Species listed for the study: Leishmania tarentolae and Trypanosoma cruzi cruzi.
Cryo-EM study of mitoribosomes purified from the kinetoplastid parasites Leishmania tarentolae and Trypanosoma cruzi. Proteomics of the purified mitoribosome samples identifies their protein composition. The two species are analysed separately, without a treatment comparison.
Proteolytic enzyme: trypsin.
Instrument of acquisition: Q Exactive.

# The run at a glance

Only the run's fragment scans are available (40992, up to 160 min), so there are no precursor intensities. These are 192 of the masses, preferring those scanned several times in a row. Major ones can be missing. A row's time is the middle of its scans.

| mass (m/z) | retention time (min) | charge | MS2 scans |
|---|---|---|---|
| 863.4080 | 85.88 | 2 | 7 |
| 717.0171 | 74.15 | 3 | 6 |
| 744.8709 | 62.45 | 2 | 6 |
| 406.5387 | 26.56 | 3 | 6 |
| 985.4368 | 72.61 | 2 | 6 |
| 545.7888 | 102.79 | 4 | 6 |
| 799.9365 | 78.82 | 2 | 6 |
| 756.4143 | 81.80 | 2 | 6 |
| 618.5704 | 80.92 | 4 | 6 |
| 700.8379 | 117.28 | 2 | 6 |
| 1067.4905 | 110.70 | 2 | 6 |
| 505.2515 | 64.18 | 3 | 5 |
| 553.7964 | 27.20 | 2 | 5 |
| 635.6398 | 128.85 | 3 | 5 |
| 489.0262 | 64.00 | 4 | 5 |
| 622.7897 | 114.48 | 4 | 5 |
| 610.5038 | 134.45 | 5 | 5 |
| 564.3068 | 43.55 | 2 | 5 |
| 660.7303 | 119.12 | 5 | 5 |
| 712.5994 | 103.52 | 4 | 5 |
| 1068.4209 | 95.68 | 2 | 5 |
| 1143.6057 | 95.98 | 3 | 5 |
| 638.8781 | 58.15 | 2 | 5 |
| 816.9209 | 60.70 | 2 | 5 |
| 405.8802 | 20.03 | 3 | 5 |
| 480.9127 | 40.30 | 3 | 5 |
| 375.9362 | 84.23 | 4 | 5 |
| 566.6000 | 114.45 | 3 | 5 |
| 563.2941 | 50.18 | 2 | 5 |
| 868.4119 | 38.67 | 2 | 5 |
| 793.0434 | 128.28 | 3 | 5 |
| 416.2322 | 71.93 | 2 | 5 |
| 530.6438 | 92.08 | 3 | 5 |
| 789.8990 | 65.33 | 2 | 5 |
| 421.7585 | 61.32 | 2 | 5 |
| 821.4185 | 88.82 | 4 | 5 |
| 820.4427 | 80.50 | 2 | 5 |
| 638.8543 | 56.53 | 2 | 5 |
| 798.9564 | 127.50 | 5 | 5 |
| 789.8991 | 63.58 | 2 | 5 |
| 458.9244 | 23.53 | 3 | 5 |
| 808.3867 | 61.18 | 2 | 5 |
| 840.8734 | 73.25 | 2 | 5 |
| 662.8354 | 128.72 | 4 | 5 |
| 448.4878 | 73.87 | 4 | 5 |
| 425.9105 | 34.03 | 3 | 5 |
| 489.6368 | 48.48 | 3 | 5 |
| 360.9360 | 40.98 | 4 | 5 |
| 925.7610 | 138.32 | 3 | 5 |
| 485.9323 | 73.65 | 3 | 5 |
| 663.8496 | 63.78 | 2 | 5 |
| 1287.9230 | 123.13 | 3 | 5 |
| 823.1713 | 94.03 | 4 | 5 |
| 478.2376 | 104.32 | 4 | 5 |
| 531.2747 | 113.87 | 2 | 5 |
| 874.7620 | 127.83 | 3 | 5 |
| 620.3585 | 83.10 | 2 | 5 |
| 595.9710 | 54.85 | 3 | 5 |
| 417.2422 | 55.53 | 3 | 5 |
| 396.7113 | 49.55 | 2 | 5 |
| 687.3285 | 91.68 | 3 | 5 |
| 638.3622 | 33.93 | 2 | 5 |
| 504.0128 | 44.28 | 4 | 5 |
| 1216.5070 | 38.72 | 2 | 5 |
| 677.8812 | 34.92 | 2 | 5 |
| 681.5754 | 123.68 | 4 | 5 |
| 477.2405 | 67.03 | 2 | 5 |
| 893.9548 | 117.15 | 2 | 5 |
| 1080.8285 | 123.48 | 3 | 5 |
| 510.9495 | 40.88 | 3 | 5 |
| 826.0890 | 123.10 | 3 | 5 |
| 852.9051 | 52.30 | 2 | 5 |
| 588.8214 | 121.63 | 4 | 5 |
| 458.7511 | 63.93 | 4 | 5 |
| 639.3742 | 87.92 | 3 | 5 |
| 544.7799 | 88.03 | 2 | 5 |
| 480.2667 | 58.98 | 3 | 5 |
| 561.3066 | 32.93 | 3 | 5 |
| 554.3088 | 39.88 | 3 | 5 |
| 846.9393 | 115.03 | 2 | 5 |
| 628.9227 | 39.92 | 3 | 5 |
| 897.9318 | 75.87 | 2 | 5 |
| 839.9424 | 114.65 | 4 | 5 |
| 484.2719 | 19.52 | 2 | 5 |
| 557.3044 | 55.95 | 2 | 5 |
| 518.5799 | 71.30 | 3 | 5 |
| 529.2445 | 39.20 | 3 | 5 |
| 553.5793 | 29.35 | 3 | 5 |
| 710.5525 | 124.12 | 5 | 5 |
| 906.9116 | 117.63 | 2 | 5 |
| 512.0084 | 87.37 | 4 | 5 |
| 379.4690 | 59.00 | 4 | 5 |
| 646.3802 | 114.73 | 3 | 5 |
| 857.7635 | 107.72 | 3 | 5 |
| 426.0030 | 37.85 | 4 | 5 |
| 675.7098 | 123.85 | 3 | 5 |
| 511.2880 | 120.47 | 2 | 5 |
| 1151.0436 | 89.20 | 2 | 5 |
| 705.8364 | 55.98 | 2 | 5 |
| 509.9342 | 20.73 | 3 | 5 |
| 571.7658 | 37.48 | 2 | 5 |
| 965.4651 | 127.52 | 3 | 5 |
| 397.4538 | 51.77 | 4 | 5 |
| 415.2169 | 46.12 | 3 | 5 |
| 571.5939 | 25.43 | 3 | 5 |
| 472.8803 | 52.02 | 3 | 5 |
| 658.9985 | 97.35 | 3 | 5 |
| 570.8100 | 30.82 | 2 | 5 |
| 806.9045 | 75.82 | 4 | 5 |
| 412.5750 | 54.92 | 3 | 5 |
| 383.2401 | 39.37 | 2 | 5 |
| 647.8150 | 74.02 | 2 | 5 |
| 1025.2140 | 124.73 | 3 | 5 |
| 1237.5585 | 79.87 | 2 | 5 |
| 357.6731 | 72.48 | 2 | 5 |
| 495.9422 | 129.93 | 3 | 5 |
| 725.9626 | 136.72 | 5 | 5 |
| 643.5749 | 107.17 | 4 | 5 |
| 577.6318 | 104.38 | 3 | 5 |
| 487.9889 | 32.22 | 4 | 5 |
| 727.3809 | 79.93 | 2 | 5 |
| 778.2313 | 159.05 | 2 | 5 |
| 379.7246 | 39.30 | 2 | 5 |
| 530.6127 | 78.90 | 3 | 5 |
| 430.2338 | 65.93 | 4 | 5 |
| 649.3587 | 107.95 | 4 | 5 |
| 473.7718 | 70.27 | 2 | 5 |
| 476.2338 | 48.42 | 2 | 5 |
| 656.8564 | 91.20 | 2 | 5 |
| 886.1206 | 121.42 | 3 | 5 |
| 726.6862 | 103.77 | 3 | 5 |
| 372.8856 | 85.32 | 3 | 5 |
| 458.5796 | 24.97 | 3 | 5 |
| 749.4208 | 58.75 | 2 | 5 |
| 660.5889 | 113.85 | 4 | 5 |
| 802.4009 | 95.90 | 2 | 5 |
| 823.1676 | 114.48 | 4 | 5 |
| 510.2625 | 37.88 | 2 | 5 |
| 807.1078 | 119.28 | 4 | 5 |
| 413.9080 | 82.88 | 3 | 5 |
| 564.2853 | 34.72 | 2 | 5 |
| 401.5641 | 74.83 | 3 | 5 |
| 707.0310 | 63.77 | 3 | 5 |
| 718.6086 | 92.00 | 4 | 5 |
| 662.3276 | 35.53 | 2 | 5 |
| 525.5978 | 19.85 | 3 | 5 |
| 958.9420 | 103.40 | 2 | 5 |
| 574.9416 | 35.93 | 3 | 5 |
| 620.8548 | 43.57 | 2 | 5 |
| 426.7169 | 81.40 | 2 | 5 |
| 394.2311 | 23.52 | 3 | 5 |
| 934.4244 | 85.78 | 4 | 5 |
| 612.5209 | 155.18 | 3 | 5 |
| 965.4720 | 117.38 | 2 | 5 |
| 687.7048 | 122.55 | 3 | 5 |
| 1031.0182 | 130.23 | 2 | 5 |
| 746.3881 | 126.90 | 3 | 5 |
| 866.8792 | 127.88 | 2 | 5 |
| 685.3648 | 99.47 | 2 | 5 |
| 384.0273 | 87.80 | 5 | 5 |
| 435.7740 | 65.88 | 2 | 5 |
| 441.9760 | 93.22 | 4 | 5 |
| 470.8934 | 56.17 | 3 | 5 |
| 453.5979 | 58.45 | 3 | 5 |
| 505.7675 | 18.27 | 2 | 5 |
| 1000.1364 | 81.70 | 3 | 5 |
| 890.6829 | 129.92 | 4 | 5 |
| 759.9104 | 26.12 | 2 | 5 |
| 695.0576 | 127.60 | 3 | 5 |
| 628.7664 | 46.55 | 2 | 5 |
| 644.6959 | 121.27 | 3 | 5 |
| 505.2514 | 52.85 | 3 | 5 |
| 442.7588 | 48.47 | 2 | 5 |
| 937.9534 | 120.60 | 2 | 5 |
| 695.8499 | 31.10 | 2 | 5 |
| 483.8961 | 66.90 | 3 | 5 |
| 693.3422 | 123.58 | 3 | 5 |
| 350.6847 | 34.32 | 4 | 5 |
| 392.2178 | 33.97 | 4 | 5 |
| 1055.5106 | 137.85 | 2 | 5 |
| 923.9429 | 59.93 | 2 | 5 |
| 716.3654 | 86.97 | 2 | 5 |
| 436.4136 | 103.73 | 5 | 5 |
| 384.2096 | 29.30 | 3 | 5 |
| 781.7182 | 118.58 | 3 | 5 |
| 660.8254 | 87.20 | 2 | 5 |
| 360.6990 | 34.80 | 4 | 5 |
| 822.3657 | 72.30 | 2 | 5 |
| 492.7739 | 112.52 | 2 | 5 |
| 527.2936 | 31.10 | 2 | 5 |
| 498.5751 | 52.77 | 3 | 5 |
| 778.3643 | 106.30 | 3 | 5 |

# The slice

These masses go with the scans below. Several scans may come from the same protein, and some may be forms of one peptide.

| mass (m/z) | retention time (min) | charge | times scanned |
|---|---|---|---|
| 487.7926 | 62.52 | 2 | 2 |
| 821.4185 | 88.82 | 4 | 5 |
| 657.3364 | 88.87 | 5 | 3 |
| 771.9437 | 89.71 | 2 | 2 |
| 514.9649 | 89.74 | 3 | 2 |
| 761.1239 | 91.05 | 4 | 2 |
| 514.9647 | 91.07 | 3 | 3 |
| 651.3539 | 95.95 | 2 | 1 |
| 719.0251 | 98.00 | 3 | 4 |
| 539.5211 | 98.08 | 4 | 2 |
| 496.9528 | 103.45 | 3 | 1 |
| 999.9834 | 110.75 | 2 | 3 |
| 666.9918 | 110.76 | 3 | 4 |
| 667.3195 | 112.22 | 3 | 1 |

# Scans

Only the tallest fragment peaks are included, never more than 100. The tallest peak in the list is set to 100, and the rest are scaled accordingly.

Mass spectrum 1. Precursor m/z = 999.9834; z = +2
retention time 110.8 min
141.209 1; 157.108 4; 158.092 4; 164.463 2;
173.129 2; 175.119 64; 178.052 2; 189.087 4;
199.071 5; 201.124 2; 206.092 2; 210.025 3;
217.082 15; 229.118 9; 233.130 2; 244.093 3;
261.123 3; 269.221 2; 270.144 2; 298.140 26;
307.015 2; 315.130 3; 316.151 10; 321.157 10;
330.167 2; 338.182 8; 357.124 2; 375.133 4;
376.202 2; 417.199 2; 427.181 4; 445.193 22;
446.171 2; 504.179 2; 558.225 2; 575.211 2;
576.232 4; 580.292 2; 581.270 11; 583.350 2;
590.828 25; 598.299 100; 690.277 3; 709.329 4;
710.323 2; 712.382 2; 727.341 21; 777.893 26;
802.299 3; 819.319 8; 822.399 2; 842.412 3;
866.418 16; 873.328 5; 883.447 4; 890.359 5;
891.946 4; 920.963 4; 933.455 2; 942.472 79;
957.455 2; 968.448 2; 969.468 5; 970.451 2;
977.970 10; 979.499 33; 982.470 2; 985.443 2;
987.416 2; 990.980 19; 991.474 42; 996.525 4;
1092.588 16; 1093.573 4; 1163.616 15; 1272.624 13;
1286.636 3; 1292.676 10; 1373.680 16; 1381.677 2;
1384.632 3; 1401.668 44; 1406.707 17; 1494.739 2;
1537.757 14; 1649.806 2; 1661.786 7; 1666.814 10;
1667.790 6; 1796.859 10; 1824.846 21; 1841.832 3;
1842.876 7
Match: DTVEMNEAILREPYYR
Confidence in the match: 99%
Ion assignments: [(157.108, "y1-H2O"), (158.092, "y1-NH3"), (173.129, "TV-CO internal"), (175.119, "y1"), (189.087, "a2"), (199.071, "b2-H2O"), (201.124, "TV internal"), (217.082, "b2"), (229.118, "VE internal"), (233.130, "PY-CO internal"), (244.093, "NE internal"), (261.123, "PY internal"), (298.140, "b3-H2O"), (315.130, "NEA internal"), (316.151, "b3"), (321.157, "y2-NH3"), (330.167, "TVE internal"), (338.182, "y2"), (357.124, "EMN-H2O internal"), (375.133, "EMN internal"), (417.199, "a4"), (427.181, "b4-H2O"), (445.193, "b4"), (446.171, "MNEA internal"), (504.179, "EMNE internal"), (558.225, "b5-H2O"), (576.232, "b5"), (580.292, "y4-H2O"), (581.270, "y4-NH3"), (590.828, "y9^2+"), (598.299, "y4"), (690.277, "b6"), (709.329, "y5-H2O"), (727.341, "y5"), (777.893, "y12^2+"), (802.299, "b7-NH3"), (819.319, "b7"), (842.412, "y13^2+"), (866.418, "y6-NH3"), (873.328, "b8-NH3"), (883.447, "y6"), (890.359, "b8"), (891.946, "y14^2+"), (942.472, "y15^2+"), (979.499, "y7-NH3"), (990.980, "precursor-H2O^2+"), (991.474, "precursor-NH3^2+"), (996.525, "y7"), (1092.588, "y8-NH3"), (1163.616, "y9-NH3"), (1272.624, "b11"), (1373.680, "a12"), (1384.632, "b12-NH3"), (1401.668, "b12"), (1406.707, "y11-NH3"), (1537.757, "y12-NH3"), (1661.786, "b14"), (1796.859, "a15"), (1824.846, "b15")]

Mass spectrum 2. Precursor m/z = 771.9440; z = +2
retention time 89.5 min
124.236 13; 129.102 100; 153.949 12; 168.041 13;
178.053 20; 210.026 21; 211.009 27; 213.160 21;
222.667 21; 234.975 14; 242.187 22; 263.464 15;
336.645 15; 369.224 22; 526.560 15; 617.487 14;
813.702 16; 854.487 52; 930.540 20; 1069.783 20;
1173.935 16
Match: IKTFAQPAAFVPPR
Confidence in the match: 60%
Ion assignments: [(242.187, "b2"), (369.224, "y3"), (854.487, "y8")]

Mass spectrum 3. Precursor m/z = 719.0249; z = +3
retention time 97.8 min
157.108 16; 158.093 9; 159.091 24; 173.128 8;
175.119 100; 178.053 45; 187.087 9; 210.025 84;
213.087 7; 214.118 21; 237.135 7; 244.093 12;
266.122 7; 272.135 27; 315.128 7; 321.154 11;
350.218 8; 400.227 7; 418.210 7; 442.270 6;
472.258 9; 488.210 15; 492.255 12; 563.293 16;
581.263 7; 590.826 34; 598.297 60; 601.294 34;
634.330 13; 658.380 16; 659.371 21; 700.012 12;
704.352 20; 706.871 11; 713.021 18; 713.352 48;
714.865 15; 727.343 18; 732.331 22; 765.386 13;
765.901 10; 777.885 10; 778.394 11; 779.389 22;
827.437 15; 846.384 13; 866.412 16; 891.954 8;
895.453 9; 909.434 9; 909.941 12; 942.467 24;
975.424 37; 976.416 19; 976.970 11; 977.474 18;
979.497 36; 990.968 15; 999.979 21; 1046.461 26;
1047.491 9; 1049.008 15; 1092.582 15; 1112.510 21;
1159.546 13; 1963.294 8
Relative to scan 1, this peptide measures about 156.10 Da heavier. Recurring here: that scan's y1, y4, y5, y9^2+, y12^2+, y14^2+ and y15^2+. Shifted by that mass: scan 1's b3 to 472.258 (b4 here), b4 to 601.294 (b5 here), b5 to 732.331 (b6 here), b6 to 846.384 (b7 here), b7 to 975.424 (b8 here).
Match: RDTVEMNEAILREPYYR
Confidence in the match: 99%
Ion assignments: [(157.108, "y1-H2O"), (158.093, "y1-NH3"), (175.119, "y1"), (244.093, "NE internal"), (272.135, "b2"), (315.128, "NEA internal"), (321.154, "y2-NH3"), (472.258, "b4"), (488.210, "b8^2+"), (581.263, "y4-NH3"), (590.826, "y9^2+"), (598.297, "y4"), (601.294, "b5"), (713.021, "precursor-H2O^3+"), (713.352, "precursor-NH3^3+"), (714.865, "b12^2+"), (727.343, "y5"), (732.331, "b6"), (777.885, "y12^2+"), (778.394, "y12^2+ isotope"), (779.389, "b13^2+"), (846.384, "b7"), (866.412, "y6-NH3"), (891.954, "y14^2+"), (909.434, "b15^2+"), (909.941, "b15^2+ isotope"), (942.467, "y15^2+"), (975.424, "b8"), (979.497, "y7-NH3"), (990.968, "b16^2+"), (999.979, "y16^2+"), (1046.461, "b9"), (1092.582, "y8-NH3"), (1159.546, "b10")]

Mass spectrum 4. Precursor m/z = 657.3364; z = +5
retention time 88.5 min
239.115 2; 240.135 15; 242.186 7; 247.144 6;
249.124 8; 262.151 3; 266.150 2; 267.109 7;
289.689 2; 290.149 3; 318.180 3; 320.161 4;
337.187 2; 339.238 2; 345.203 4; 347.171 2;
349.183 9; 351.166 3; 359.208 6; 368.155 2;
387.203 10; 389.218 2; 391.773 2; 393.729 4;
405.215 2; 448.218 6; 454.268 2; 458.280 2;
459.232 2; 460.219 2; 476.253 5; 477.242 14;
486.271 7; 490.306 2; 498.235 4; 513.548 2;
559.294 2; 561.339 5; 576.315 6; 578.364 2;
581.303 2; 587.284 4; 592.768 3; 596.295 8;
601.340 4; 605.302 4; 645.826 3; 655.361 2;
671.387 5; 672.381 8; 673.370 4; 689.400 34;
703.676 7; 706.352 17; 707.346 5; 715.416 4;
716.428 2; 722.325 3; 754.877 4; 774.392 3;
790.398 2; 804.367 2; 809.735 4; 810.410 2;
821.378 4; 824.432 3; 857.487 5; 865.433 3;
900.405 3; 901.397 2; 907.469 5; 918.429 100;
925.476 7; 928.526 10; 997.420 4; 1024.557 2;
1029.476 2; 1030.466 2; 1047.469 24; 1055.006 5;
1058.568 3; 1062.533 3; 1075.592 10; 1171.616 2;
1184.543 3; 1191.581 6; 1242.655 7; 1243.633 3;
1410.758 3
Match: IKTFAQPAAFVPPRVSESATHEPDTQQSSR
Confidence in the match: 99%
Ion assignments: [(239.115, "TH internal"), (240.135, "PAA internal"), (242.186, "b2"), (247.144, "FV internal"), (249.124, "TF internal"), (262.151, "y2"), (267.109, "HE internal"), (290.149, "AAF internal"), (318.180, "AFV internal"), (320.161, "TFA internal"), (345.203, "b6^2+"), (347.171, "FAQ internal"), (349.183, "y3"), (368.155, "THE internal"), (387.203, "PAAF internal"), (389.218, "AAFV internal"), (393.729, "b7^2+"), (448.218, "TFAQ internal"), (459.232, "y4-H2O"), (460.219, "y4-NH3"), (477.242, "y4"), (486.271, "PAAFV internal"), (490.306, "b4"), (561.339, "b5"), (587.284, "y5-H2O"), (592.768, "y10^2+"), (605.302, "y5"), (671.387, "b6-H2O"), (672.381, "b6-NH3"), (689.400, "b6"), (703.676, "y19^3+"), (706.352, "y6"), (722.325, "y13^2+"), (821.378, "y7"), (857.487, "b8"), (865.433, "y24^3+"), (901.397, "y8-NH3"), (918.429, "y8"), (928.526, "b9"), (1047.469, "y9"), (1055.006, "y19^2+"), (1058.568, "b10-NH3"), (1075.592, "b10"), (1184.543, "y10")]

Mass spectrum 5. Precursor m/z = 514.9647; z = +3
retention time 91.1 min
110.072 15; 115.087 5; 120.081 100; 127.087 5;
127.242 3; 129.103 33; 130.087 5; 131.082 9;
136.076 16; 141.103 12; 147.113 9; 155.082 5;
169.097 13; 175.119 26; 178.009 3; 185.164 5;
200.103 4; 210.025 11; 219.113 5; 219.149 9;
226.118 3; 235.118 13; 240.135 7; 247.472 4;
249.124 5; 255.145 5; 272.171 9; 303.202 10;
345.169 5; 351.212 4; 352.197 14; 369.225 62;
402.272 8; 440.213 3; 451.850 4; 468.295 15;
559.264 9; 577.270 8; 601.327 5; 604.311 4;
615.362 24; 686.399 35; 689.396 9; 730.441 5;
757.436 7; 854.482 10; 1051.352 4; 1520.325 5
Match: IKTFAQPAAFVPPR
Confidence in the match: 99%
Ion assignments: [(120.081, "imm(F)"), (141.103, "PA-CO internal"), (169.097, "PA internal"), (175.119, "y1"), (200.103, "AQ internal"), (219.113, "FA internal"), (226.118, "QP internal"), (240.135, "PAA internal"), (249.124, "TF internal"), (255.145, "y2-NH3"), (272.171, "y2"), (351.212, "y3-H2O"), (352.197, "y3-NH3"), (369.225, "y3"), (468.295, "y4"), (615.362, "y5"), (686.399, "y6"), (689.396, "b6"), (757.436, "y7"), (854.482, "y8")]

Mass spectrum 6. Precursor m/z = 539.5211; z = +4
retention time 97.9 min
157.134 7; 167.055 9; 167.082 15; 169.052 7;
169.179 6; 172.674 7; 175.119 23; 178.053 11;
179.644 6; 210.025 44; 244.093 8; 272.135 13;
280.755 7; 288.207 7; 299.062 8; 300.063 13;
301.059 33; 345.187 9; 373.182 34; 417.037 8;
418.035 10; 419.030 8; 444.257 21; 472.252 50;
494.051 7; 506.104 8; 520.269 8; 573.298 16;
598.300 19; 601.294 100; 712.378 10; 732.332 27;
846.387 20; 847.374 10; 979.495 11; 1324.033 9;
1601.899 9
The same neutral mass as scan 3, at another charge and at about the same time. The peaks in common include scan 3's b2, b4, b5, b6, b7, y1 and y4.
Match: RDTVEMNEAILREPYYR
Confidence in the match: 99%
Ion assignments: [(175.119, "y1"), (244.093, "NE internal"), (272.135, "b2"), (345.187, "a3"), (373.182, "b3"), (444.257, "a4"), (472.252, "b4"), (573.298, "a5"), (598.300, "y4"), (601.294, "b5"), (712.378, "y11^2+"), (732.332, "b6"), (846.387, "b7"), (979.495, "y7-NH3")]

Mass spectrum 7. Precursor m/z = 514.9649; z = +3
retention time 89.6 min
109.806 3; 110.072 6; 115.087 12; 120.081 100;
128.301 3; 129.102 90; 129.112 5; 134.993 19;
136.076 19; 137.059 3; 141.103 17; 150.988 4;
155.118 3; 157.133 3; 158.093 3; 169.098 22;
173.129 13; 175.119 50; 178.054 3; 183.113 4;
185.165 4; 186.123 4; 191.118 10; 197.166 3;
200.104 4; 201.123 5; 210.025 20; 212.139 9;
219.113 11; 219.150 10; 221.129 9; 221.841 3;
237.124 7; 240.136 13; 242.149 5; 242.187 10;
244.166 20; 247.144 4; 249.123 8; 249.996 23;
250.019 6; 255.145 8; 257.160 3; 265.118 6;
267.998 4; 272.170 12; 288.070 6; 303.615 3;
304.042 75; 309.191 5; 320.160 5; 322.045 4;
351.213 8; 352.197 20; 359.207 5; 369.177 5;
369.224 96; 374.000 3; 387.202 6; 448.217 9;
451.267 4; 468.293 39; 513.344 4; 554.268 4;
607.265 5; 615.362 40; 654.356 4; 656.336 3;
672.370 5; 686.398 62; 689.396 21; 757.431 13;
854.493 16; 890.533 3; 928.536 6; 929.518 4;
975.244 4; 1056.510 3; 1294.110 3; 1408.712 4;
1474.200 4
Same precursor as scan 5. Recurring here: scan 5's y1, y2, y3, y4, y5, y6, y7 and y8.
Match: IKTFAQPAAFVPPR
Confidence in the match: 98%
Ion assignments: [(120.081, "imm(F)"), (129.112, "imm(R)"), (141.103, "PA-CO internal"), (158.093, "y1-NH3"), (169.098, "PA internal"), (175.119, "y1"), (191.118, "FA-CO internal"), (200.104, "AQ internal"), (219.113, "FA internal"), (219.150, "FV-CO internal"), (221.129, "TF-CO internal"), (240.136, "PAA internal"), (242.187, "b2"), (247.144, "FV internal"), (249.123, "TF internal"), (255.145, "y2-NH3"), (272.170, "y2"), (320.160, "TFA internal"), (351.213, "y3-H2O"), (352.197, "y3-NH3"), (369.224, "y3"), (387.202, "PAAF internal"), (448.217, "TFAQ internal"), (451.267, "y4-NH3"), (468.293, "y4"), (615.362, "y5"), (672.370, "b6-NH3"), (686.398, "y6"), (689.396, "b6"), (757.431, "y7"), (854.493, "y8"), (928.536, "b9")]

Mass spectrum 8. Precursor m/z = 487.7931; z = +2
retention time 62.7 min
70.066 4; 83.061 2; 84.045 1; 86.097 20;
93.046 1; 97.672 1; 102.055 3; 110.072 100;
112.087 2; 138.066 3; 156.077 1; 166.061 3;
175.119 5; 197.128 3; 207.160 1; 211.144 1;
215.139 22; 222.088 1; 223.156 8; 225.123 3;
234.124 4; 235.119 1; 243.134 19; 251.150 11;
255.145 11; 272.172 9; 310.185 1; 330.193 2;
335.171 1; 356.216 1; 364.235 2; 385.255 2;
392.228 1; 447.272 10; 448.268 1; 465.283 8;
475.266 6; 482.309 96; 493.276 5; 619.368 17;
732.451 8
Match: ELLHPLPR
Confidence in the match: 99%
Ion assignments: [(70.066, "imm(P)"), (84.045, "imm(E-H2O)"), (86.097, "imm(L/I)"), (102.055, "a1"), (110.072, "imm(H)"), (112.087, "imm(R-NH3)"), (175.119, "y1"), (211.144, "PL internal"), (215.139, "a2"), (223.156, "LH-CO internal"), (225.123, "b2-H2O"), (235.119, "HP internal"), (243.134, "b2"), (251.150, "LH internal"), (255.145, "y2-NH3"), (272.172, "y2"), (310.185, "y5^2+"), (356.216, "b3"), (364.235, "LLH internal"), (385.255, "y3"), (465.283, "y4-NH3"), (475.266, "b4-H2O"), (482.309, "y4"), (493.276, "b4"), (619.368, "y5"), (732.451, "y6")]

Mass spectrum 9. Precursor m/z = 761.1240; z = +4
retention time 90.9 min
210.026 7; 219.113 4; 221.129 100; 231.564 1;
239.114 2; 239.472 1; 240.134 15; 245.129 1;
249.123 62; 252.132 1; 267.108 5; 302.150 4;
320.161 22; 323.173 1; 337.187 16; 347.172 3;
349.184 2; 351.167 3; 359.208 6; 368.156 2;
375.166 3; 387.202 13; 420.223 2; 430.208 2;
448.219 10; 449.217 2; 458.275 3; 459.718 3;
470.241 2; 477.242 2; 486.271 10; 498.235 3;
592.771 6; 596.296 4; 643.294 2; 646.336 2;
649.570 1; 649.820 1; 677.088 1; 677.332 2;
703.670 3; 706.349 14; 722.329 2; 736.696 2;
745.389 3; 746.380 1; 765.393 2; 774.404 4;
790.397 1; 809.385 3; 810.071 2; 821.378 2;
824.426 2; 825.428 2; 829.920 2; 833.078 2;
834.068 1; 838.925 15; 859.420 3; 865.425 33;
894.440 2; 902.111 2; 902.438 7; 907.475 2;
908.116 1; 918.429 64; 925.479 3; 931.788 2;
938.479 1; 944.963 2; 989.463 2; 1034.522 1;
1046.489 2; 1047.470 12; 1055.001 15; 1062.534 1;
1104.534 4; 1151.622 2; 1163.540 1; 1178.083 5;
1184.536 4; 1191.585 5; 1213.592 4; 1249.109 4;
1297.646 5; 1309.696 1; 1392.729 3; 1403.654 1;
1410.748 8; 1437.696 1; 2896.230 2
Against scan 4, this peptide measures about 241.18 Da lighter. The peaks in common include that scan's y8, y9, y10, y10^2+, y13^2+, y19^2+, y19^3+ and y24^3+. Shifted by that mass: that scan's b4 to 249.123 (b2 here), b5 to 320.161 (b3 here), b6 to 448.219 (b4 here).
Match: TFAQPAAFVPPRVSESATHEPDTQQSSR
Confidence in the match: 99%
Ion assignments: [(219.113, "FA internal"), (221.129, "a2"), (239.114, "TH internal"), (240.134, "PAA internal"), (249.123, "b2"), (267.108, "HE internal"), (302.150, "b3-H2O"), (320.161, "b3"), (347.172, "FAQ internal"), (349.184, "y3"), (368.156, "THE internal"), (387.202, "PAAF internal"), (420.223, "a4"), (430.208, "b4-H2O"), (448.219, "b4"), (459.718, "y8^2+"), (477.242, "y4"), (486.271, "PAAFV internal"), (592.771, "y10^2+"), (643.294, "y11^2+"), (703.670, "y19^3+"), (706.349, "y6"), (722.329, "y13^2+"), (736.696, "y20^3+"), (821.378, "y7"), (833.078, "y23^3+"), (865.425, "y24^3+"), (908.116, "y25^3+"), (918.429, "y8"), (931.788, "y26^3+"), (1046.489, "y19-NH3^2+"), (1047.470, "y9"), (1055.001, "y19^2+"), (1062.534, "b20^2+"), (1104.534, "y20^2+"), (1178.083, "y21^2+"), (1184.536, "y10"), (1213.592, "y22^2+"), (1249.109, "y23^2+"), (1297.646, "y24^2+")]

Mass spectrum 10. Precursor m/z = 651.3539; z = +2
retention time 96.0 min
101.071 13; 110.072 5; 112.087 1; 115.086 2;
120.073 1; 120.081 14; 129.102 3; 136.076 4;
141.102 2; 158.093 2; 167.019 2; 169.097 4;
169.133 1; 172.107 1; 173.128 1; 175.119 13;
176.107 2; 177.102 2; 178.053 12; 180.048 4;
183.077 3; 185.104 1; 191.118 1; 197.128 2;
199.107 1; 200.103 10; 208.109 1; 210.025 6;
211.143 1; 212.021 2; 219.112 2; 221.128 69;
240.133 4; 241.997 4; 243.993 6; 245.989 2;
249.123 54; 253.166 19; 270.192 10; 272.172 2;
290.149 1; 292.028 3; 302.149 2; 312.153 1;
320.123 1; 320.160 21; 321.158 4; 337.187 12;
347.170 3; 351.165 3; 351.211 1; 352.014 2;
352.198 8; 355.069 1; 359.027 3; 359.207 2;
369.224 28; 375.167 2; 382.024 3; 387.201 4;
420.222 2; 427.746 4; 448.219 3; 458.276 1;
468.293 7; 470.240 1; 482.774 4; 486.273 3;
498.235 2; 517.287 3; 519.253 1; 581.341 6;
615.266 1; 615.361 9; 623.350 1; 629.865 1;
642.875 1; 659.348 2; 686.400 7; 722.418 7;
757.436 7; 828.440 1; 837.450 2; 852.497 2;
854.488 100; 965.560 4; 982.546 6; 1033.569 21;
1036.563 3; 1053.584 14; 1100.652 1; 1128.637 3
Against scan 5, the neutral mass is about 241.18 Da lighter. The peaks in common include that scan's y1, y2, y3, y4, y5, y6, y7 and y8. Moved by the same mass: that scan's b6 to 448.219 (b4 here).
Match: TFAQPAAFVPPR
Confidence in the match: 99%
Ion assignments: [(101.071, "imm(Q)"), (112.087, "imm(R-NH3)"), (120.081, "imm(F)"), (141.102, "PA-CO internal"), (158.093, "y1-NH3"), (169.097, "PA internal"), (169.133, "VP-CO internal"), (172.107, "AQ-CO internal"), (175.119, "y1"), (191.118, "FA-CO internal"), (197.128, "VP internal"), (200.103, "AQ internal"), (219.112, "FA internal"), (221.128, "a2"), (240.133, "PAA internal"), (249.123, "b2"), (272.172, "y2"), (290.149, "AAF internal"), (302.149, "b3-H2O"), (320.160, "b3"), (347.170, "FAQ internal"), (351.211, "y3-H2O"), (352.198, "y3-NH3"), (369.224, "y3"), (387.201, "PAAF internal"), (420.222, "a4"), (427.746, "y8^2+"), (448.219, "b4"), (468.293, "y4"), (486.273, "PAAFV internal"), (615.361, "y5"), (686.400, "y6"), (757.436, "y7"), (854.488, "y8"), (982.546, "y9"), (1036.563, "y10-NH3"), (1053.584, "y10")]
Apparently also in the isolation window: LRPVDVTALYR, charge 2, m/z 651.88; its peaks: b2 270.192, b5 581.341, y5 623.350, y6 722.418, y7 837.450, b8 852.497, y9 1033.569, b10 1128.637

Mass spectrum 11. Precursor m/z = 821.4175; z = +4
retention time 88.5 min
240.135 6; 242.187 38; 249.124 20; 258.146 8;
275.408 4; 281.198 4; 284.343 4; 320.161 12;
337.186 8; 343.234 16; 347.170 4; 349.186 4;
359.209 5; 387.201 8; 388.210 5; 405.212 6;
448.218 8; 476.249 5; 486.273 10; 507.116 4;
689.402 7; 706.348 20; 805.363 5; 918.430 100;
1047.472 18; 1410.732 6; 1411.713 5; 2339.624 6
The same neutral mass as scan 4, in a different charge state and at about the same time. The peaks in common include that scan's b2, b6, y3, y6, y8 and y9.
Match: IKTFAQPAAFVPPRVSESATHEPDTQQSSR
Confidence in the match: 60%
Ion assignments: [(240.135, "PAA internal"), (242.187, "b2"), (249.124, "TF internal"), (320.161, "TFA internal"), (343.234, "b3"), (347.170, "FAQ internal"), (349.186, "y3"), (387.201, "PAAF internal"), (448.218, "TFAQ internal"), (486.273, "PAAFV internal"), (689.402, "b6"), (706.348, "y6"), (918.430, "y8"), (1047.472, "y9")]

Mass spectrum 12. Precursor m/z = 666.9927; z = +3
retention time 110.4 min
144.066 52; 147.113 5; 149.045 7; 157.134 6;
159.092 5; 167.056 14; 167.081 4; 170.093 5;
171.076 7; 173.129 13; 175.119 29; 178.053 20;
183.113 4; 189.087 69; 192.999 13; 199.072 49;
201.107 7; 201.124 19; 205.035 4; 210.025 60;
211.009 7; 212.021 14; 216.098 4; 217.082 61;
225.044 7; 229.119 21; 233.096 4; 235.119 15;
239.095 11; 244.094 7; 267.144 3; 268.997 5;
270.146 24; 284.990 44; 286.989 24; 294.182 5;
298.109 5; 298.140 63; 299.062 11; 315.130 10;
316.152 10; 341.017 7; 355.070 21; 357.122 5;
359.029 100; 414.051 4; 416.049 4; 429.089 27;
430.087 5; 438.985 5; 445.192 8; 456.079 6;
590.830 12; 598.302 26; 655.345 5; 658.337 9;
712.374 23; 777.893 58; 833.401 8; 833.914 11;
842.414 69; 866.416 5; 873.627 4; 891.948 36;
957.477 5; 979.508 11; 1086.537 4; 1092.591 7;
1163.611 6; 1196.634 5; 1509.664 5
Same neutral mass as scan 1, at another charge and at about the same time. The peaks in common include that scan's b3, b4, y1, y4, y9^2+, y12^2+, y13^2+ and y14^2+.
Match: DTVEMNEAILREPYYR
Confidence in the match: 99%
Ion assignments: [(173.129, "TV-CO internal"), (175.119, "y1"), (183.113, "TV-H2O internal"), (189.087, "a2"), (199.072, "b2-H2O"), (201.124, "TV internal"), (216.098, "NE-CO internal"), (217.082, "b2"), (229.119, "VE internal"), (244.094, "NE internal"), (298.140, "b3-H2O"), (315.130, "NEA internal"), (316.152, "b3"), (445.192, "b4"), (590.830, "y9^2+"), (598.302, "y4"), (655.345, "y10^2+"), (712.374, "y11^2+"), (777.893, "y12^2+"), (833.401, "y13-H2O^2+"), (842.414, "y13^2+"), (866.416, "y6-NH3"), (891.948, "y14^2+"), (979.508, "y7-NH3"), (1092.591, "y8-NH3")]

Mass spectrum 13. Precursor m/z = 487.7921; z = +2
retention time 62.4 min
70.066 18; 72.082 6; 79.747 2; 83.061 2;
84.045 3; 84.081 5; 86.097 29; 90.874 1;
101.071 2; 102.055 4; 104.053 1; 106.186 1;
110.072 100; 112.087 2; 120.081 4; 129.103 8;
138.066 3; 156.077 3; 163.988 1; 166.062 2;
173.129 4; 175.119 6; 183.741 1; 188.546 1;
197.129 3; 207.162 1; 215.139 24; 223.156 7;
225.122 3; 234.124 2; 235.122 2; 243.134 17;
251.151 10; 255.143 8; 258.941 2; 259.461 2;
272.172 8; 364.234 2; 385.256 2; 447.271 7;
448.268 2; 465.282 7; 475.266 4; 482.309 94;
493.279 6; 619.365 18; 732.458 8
Same precursor as scan 8 and at about the same time. Shared peaks include that scan's b2, b4, y1, y2, y3, y4, y5 and y6.
Match: ELLHPLPR
Confidence in the match: 99%
Ion assignments: [(70.066, "imm(P)"), (84.045, "imm(E-H2O)"), (86.097, "imm(L/I)"), (102.055, "a1"), (110.072, "imm(H)"), (112.087, "imm(R-NH3)"), (175.119, "y1"), (215.139, "a2"), (223.156, "LH-CO internal"), (225.122, "b2-H2O"), (243.134, "b2"), (251.151, "LH internal"), (255.143, "y2-NH3"), (272.172, "y2"), (364.234, "LLH internal"), (385.256, "y3"), (465.282, "y4-NH3"), (475.266, "b4-H2O"), (482.309, "y4"), (493.279, "b4"), (619.365, "y5"), (732.458, "y6")]

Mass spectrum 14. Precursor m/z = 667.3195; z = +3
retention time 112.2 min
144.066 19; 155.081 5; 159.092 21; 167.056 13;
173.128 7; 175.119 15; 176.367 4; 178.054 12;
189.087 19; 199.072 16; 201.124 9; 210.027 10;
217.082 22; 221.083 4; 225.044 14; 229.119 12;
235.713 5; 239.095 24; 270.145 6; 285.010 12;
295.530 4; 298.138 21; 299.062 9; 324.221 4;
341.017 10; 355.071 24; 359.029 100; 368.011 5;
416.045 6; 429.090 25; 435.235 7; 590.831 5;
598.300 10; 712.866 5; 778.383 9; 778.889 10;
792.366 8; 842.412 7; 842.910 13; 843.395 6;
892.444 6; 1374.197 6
Relative to scan 12, this peptide measures about 0.98 Da heavier. Recurring here: scan 12's b2, y1, y4 and y9^2+. Moved by the same mass, divided by the ion's charge: that scan's y11^2+ to 712.866, y12^2+ to 778.383, y13^2+ to 842.910, y14^2+ to 892.444.
Match: DTVEMN[Deamidated]EAILREPYYR
Confidence in the match: 85%
Ion assignments: [(175.119, "y1"), (189.087, "a2"), (199.072, "b2-H2O"), (217.082, "b2"), (298.138, "b3-H2O"), (590.831, "y9^2+"), (598.300, "y4"), (712.866, "y11^2+"), (778.383, "y12^2+"), (778.889, "y12^2+ isotope"), (842.910, "y13^2+"), (892.444, "y14^2+")]

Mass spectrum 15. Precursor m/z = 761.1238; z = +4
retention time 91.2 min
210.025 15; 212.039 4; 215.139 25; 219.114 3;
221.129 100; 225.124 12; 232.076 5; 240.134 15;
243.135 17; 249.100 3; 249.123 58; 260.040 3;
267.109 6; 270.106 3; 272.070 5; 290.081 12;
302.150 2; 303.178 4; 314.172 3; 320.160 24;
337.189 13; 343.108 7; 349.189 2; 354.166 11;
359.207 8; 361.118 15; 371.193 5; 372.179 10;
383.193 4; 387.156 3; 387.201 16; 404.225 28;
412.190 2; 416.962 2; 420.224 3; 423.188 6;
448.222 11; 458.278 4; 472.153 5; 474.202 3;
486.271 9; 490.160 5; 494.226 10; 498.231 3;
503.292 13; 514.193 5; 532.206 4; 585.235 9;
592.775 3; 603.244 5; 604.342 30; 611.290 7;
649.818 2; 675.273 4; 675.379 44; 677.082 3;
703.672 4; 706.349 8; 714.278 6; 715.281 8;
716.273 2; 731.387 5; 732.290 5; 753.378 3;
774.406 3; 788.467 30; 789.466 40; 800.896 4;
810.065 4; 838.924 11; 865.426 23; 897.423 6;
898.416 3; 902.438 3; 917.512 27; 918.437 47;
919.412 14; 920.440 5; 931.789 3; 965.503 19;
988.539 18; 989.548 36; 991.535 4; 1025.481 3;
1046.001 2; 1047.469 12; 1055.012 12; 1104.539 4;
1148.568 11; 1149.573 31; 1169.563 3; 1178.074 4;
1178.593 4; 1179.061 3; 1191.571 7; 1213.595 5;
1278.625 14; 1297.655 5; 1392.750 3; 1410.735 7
Same precursor as scan 9 and at about the same time. The peaks in common include scan 9's y19^2+, y19^3+, y20^2+, y21^2+, y22^2+, y24^2+, y24^3+ and y26^3+.
Match: TFAQPAAFVPPRVSESATHEPDTQQSSR
Confidence in the match: 90%
Ion assignments: [(221.129, "a2"), (240.134, "PAA internal"), (249.123, "b2"), (302.150, "b3-H2O"), (320.160, "b3"), (349.189, "y3"), (387.201, "PAAF internal"), (420.224, "a4"), (448.222, "b4"), (486.271, "PAAFV internal"), (592.775, "y10^2+"), (703.672, "y19^3+"), (706.349, "y6"), (865.426, "y24^3+"), (918.437, "y8"), (931.789, "y26^3+"), (1046.001, "y19-H2O^2+"), (1047.469, "y9"), (1055.012, "y19^2+"), (1104.539, "y20^2+"), (1169.563, "y21-NH3^2+"), (1178.074, "y21^2+"), (1213.595, "y22^2+"), (1297.655, "y24^2+")]
Apparently also in the isolation window: ELEC[Carbamidomethyl]AELATVTQR, charge 2, m/z 760.37; its peaks: b2 243.135, y2 303.178, b3 372.179, y3 404.225, y4 503.292, b4 532.206, b5 603.244, y5 604.342, y6 675.379, b6 732.290, y7 788.467, y8 917.512, y9 988.539

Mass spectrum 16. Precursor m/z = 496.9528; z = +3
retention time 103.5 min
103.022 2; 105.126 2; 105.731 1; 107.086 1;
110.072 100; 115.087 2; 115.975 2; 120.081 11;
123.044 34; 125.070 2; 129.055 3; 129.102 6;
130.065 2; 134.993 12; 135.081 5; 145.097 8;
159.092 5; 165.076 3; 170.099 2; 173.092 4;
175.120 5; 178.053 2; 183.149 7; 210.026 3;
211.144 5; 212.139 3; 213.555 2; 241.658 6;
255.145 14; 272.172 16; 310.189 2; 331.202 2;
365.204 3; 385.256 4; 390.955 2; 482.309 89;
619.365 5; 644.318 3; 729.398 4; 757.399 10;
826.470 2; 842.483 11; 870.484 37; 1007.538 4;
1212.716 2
Against scan 8, the neutral mass is about 514.26 Da heavier. The peaks in common include scan 8's y1, y2, y3, y4, y5 and y5^2+. Moved by the same mass: scan 8's b2 to 757.399 (b6 here), b3 to 870.484 (b7 here), b4 to 1007.538 (b8 here).
Match: TAWRELLHPLPR
Confidence in the match: 99%
Ion assignments: [(110.072, "imm(H)"), (145.097, "a2"), (159.092, "imm(W)"), (173.092, "b2"), (175.120, "y1"), (183.149, "PL-CO internal"), (211.144, "PL internal"), (241.658, "y4^2+"), (255.145, "y2-NH3"), (272.172, "y2"), (310.189, "y5^2+"), (385.256, "y3"), (482.309, "y4"), (619.365, "y5"), (644.318, "b5"), (757.399, "b6"), (842.483, "a7"), (870.484, "b7"), (1007.538, "b8")]

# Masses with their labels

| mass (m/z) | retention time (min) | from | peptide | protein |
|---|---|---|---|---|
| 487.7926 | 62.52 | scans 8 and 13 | ELLHPLPR | Uncharacterized protein (A0A640K953) |
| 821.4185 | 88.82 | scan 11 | IKTFAQPAAFVPPRVSESATHEPDTQQSSR (uncertain) | Uncharacterized protein (A0A640K953), if the peptide is right |
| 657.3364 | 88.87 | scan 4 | IKTFAQPAAFVPPRVSESATHEPDTQQSSR | Uncharacterized protein (A0A640K953) |
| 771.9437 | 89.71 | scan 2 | IKTFAQPAAFVPPR (uncertain) | Uncharacterized protein (A0A640K953), if the peptide is right |
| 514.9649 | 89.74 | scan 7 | IKTFAQPAAFVPPR | Uncharacterized protein (A0A640K953) |
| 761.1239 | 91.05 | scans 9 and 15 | TFAQPAAFVPPRVSESATHEPDTQQSSR | Uncharacterized protein (A0A640K953) |
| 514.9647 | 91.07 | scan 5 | IKTFAQPAAFVPPR | Uncharacterized protein (A0A640K953) |
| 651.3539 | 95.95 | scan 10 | TFAQPAAFVPPR | Uncharacterized protein (A0A640K953) |
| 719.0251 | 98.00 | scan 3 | RDTVEMNEAILREPYYR | Uncharacterized protein (A0A640K953) |
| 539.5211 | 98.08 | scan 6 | RDTVEMNEAILREPYYR | Uncharacterized protein (A0A640K953) |
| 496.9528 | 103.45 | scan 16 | TAWRELLHPLPR | Uncharacterized protein (A0A640K953) |
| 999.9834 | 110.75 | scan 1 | DTVEMNEAILREPYYR | Uncharacterized protein (A0A640K953) |
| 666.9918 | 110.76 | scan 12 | DTVEMNEAILREPYYR | Uncharacterized protein (A0A640K953) |
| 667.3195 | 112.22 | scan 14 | DTVEMN[Deamidated]EAILREPYYR | Uncharacterized protein (A0A640K953) |

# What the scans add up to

- Scans 1, 3, 4, 5, 6, 7, 8, 9, 10, 12, 13, 14, 15 and 16: 8 peptides of Uncharacterized protein (LtaPh_0508800, A0A640K953). These scans cover residues 13-24 and 34-80 of its 155 residues. Scans 2 and 11 may belong here too.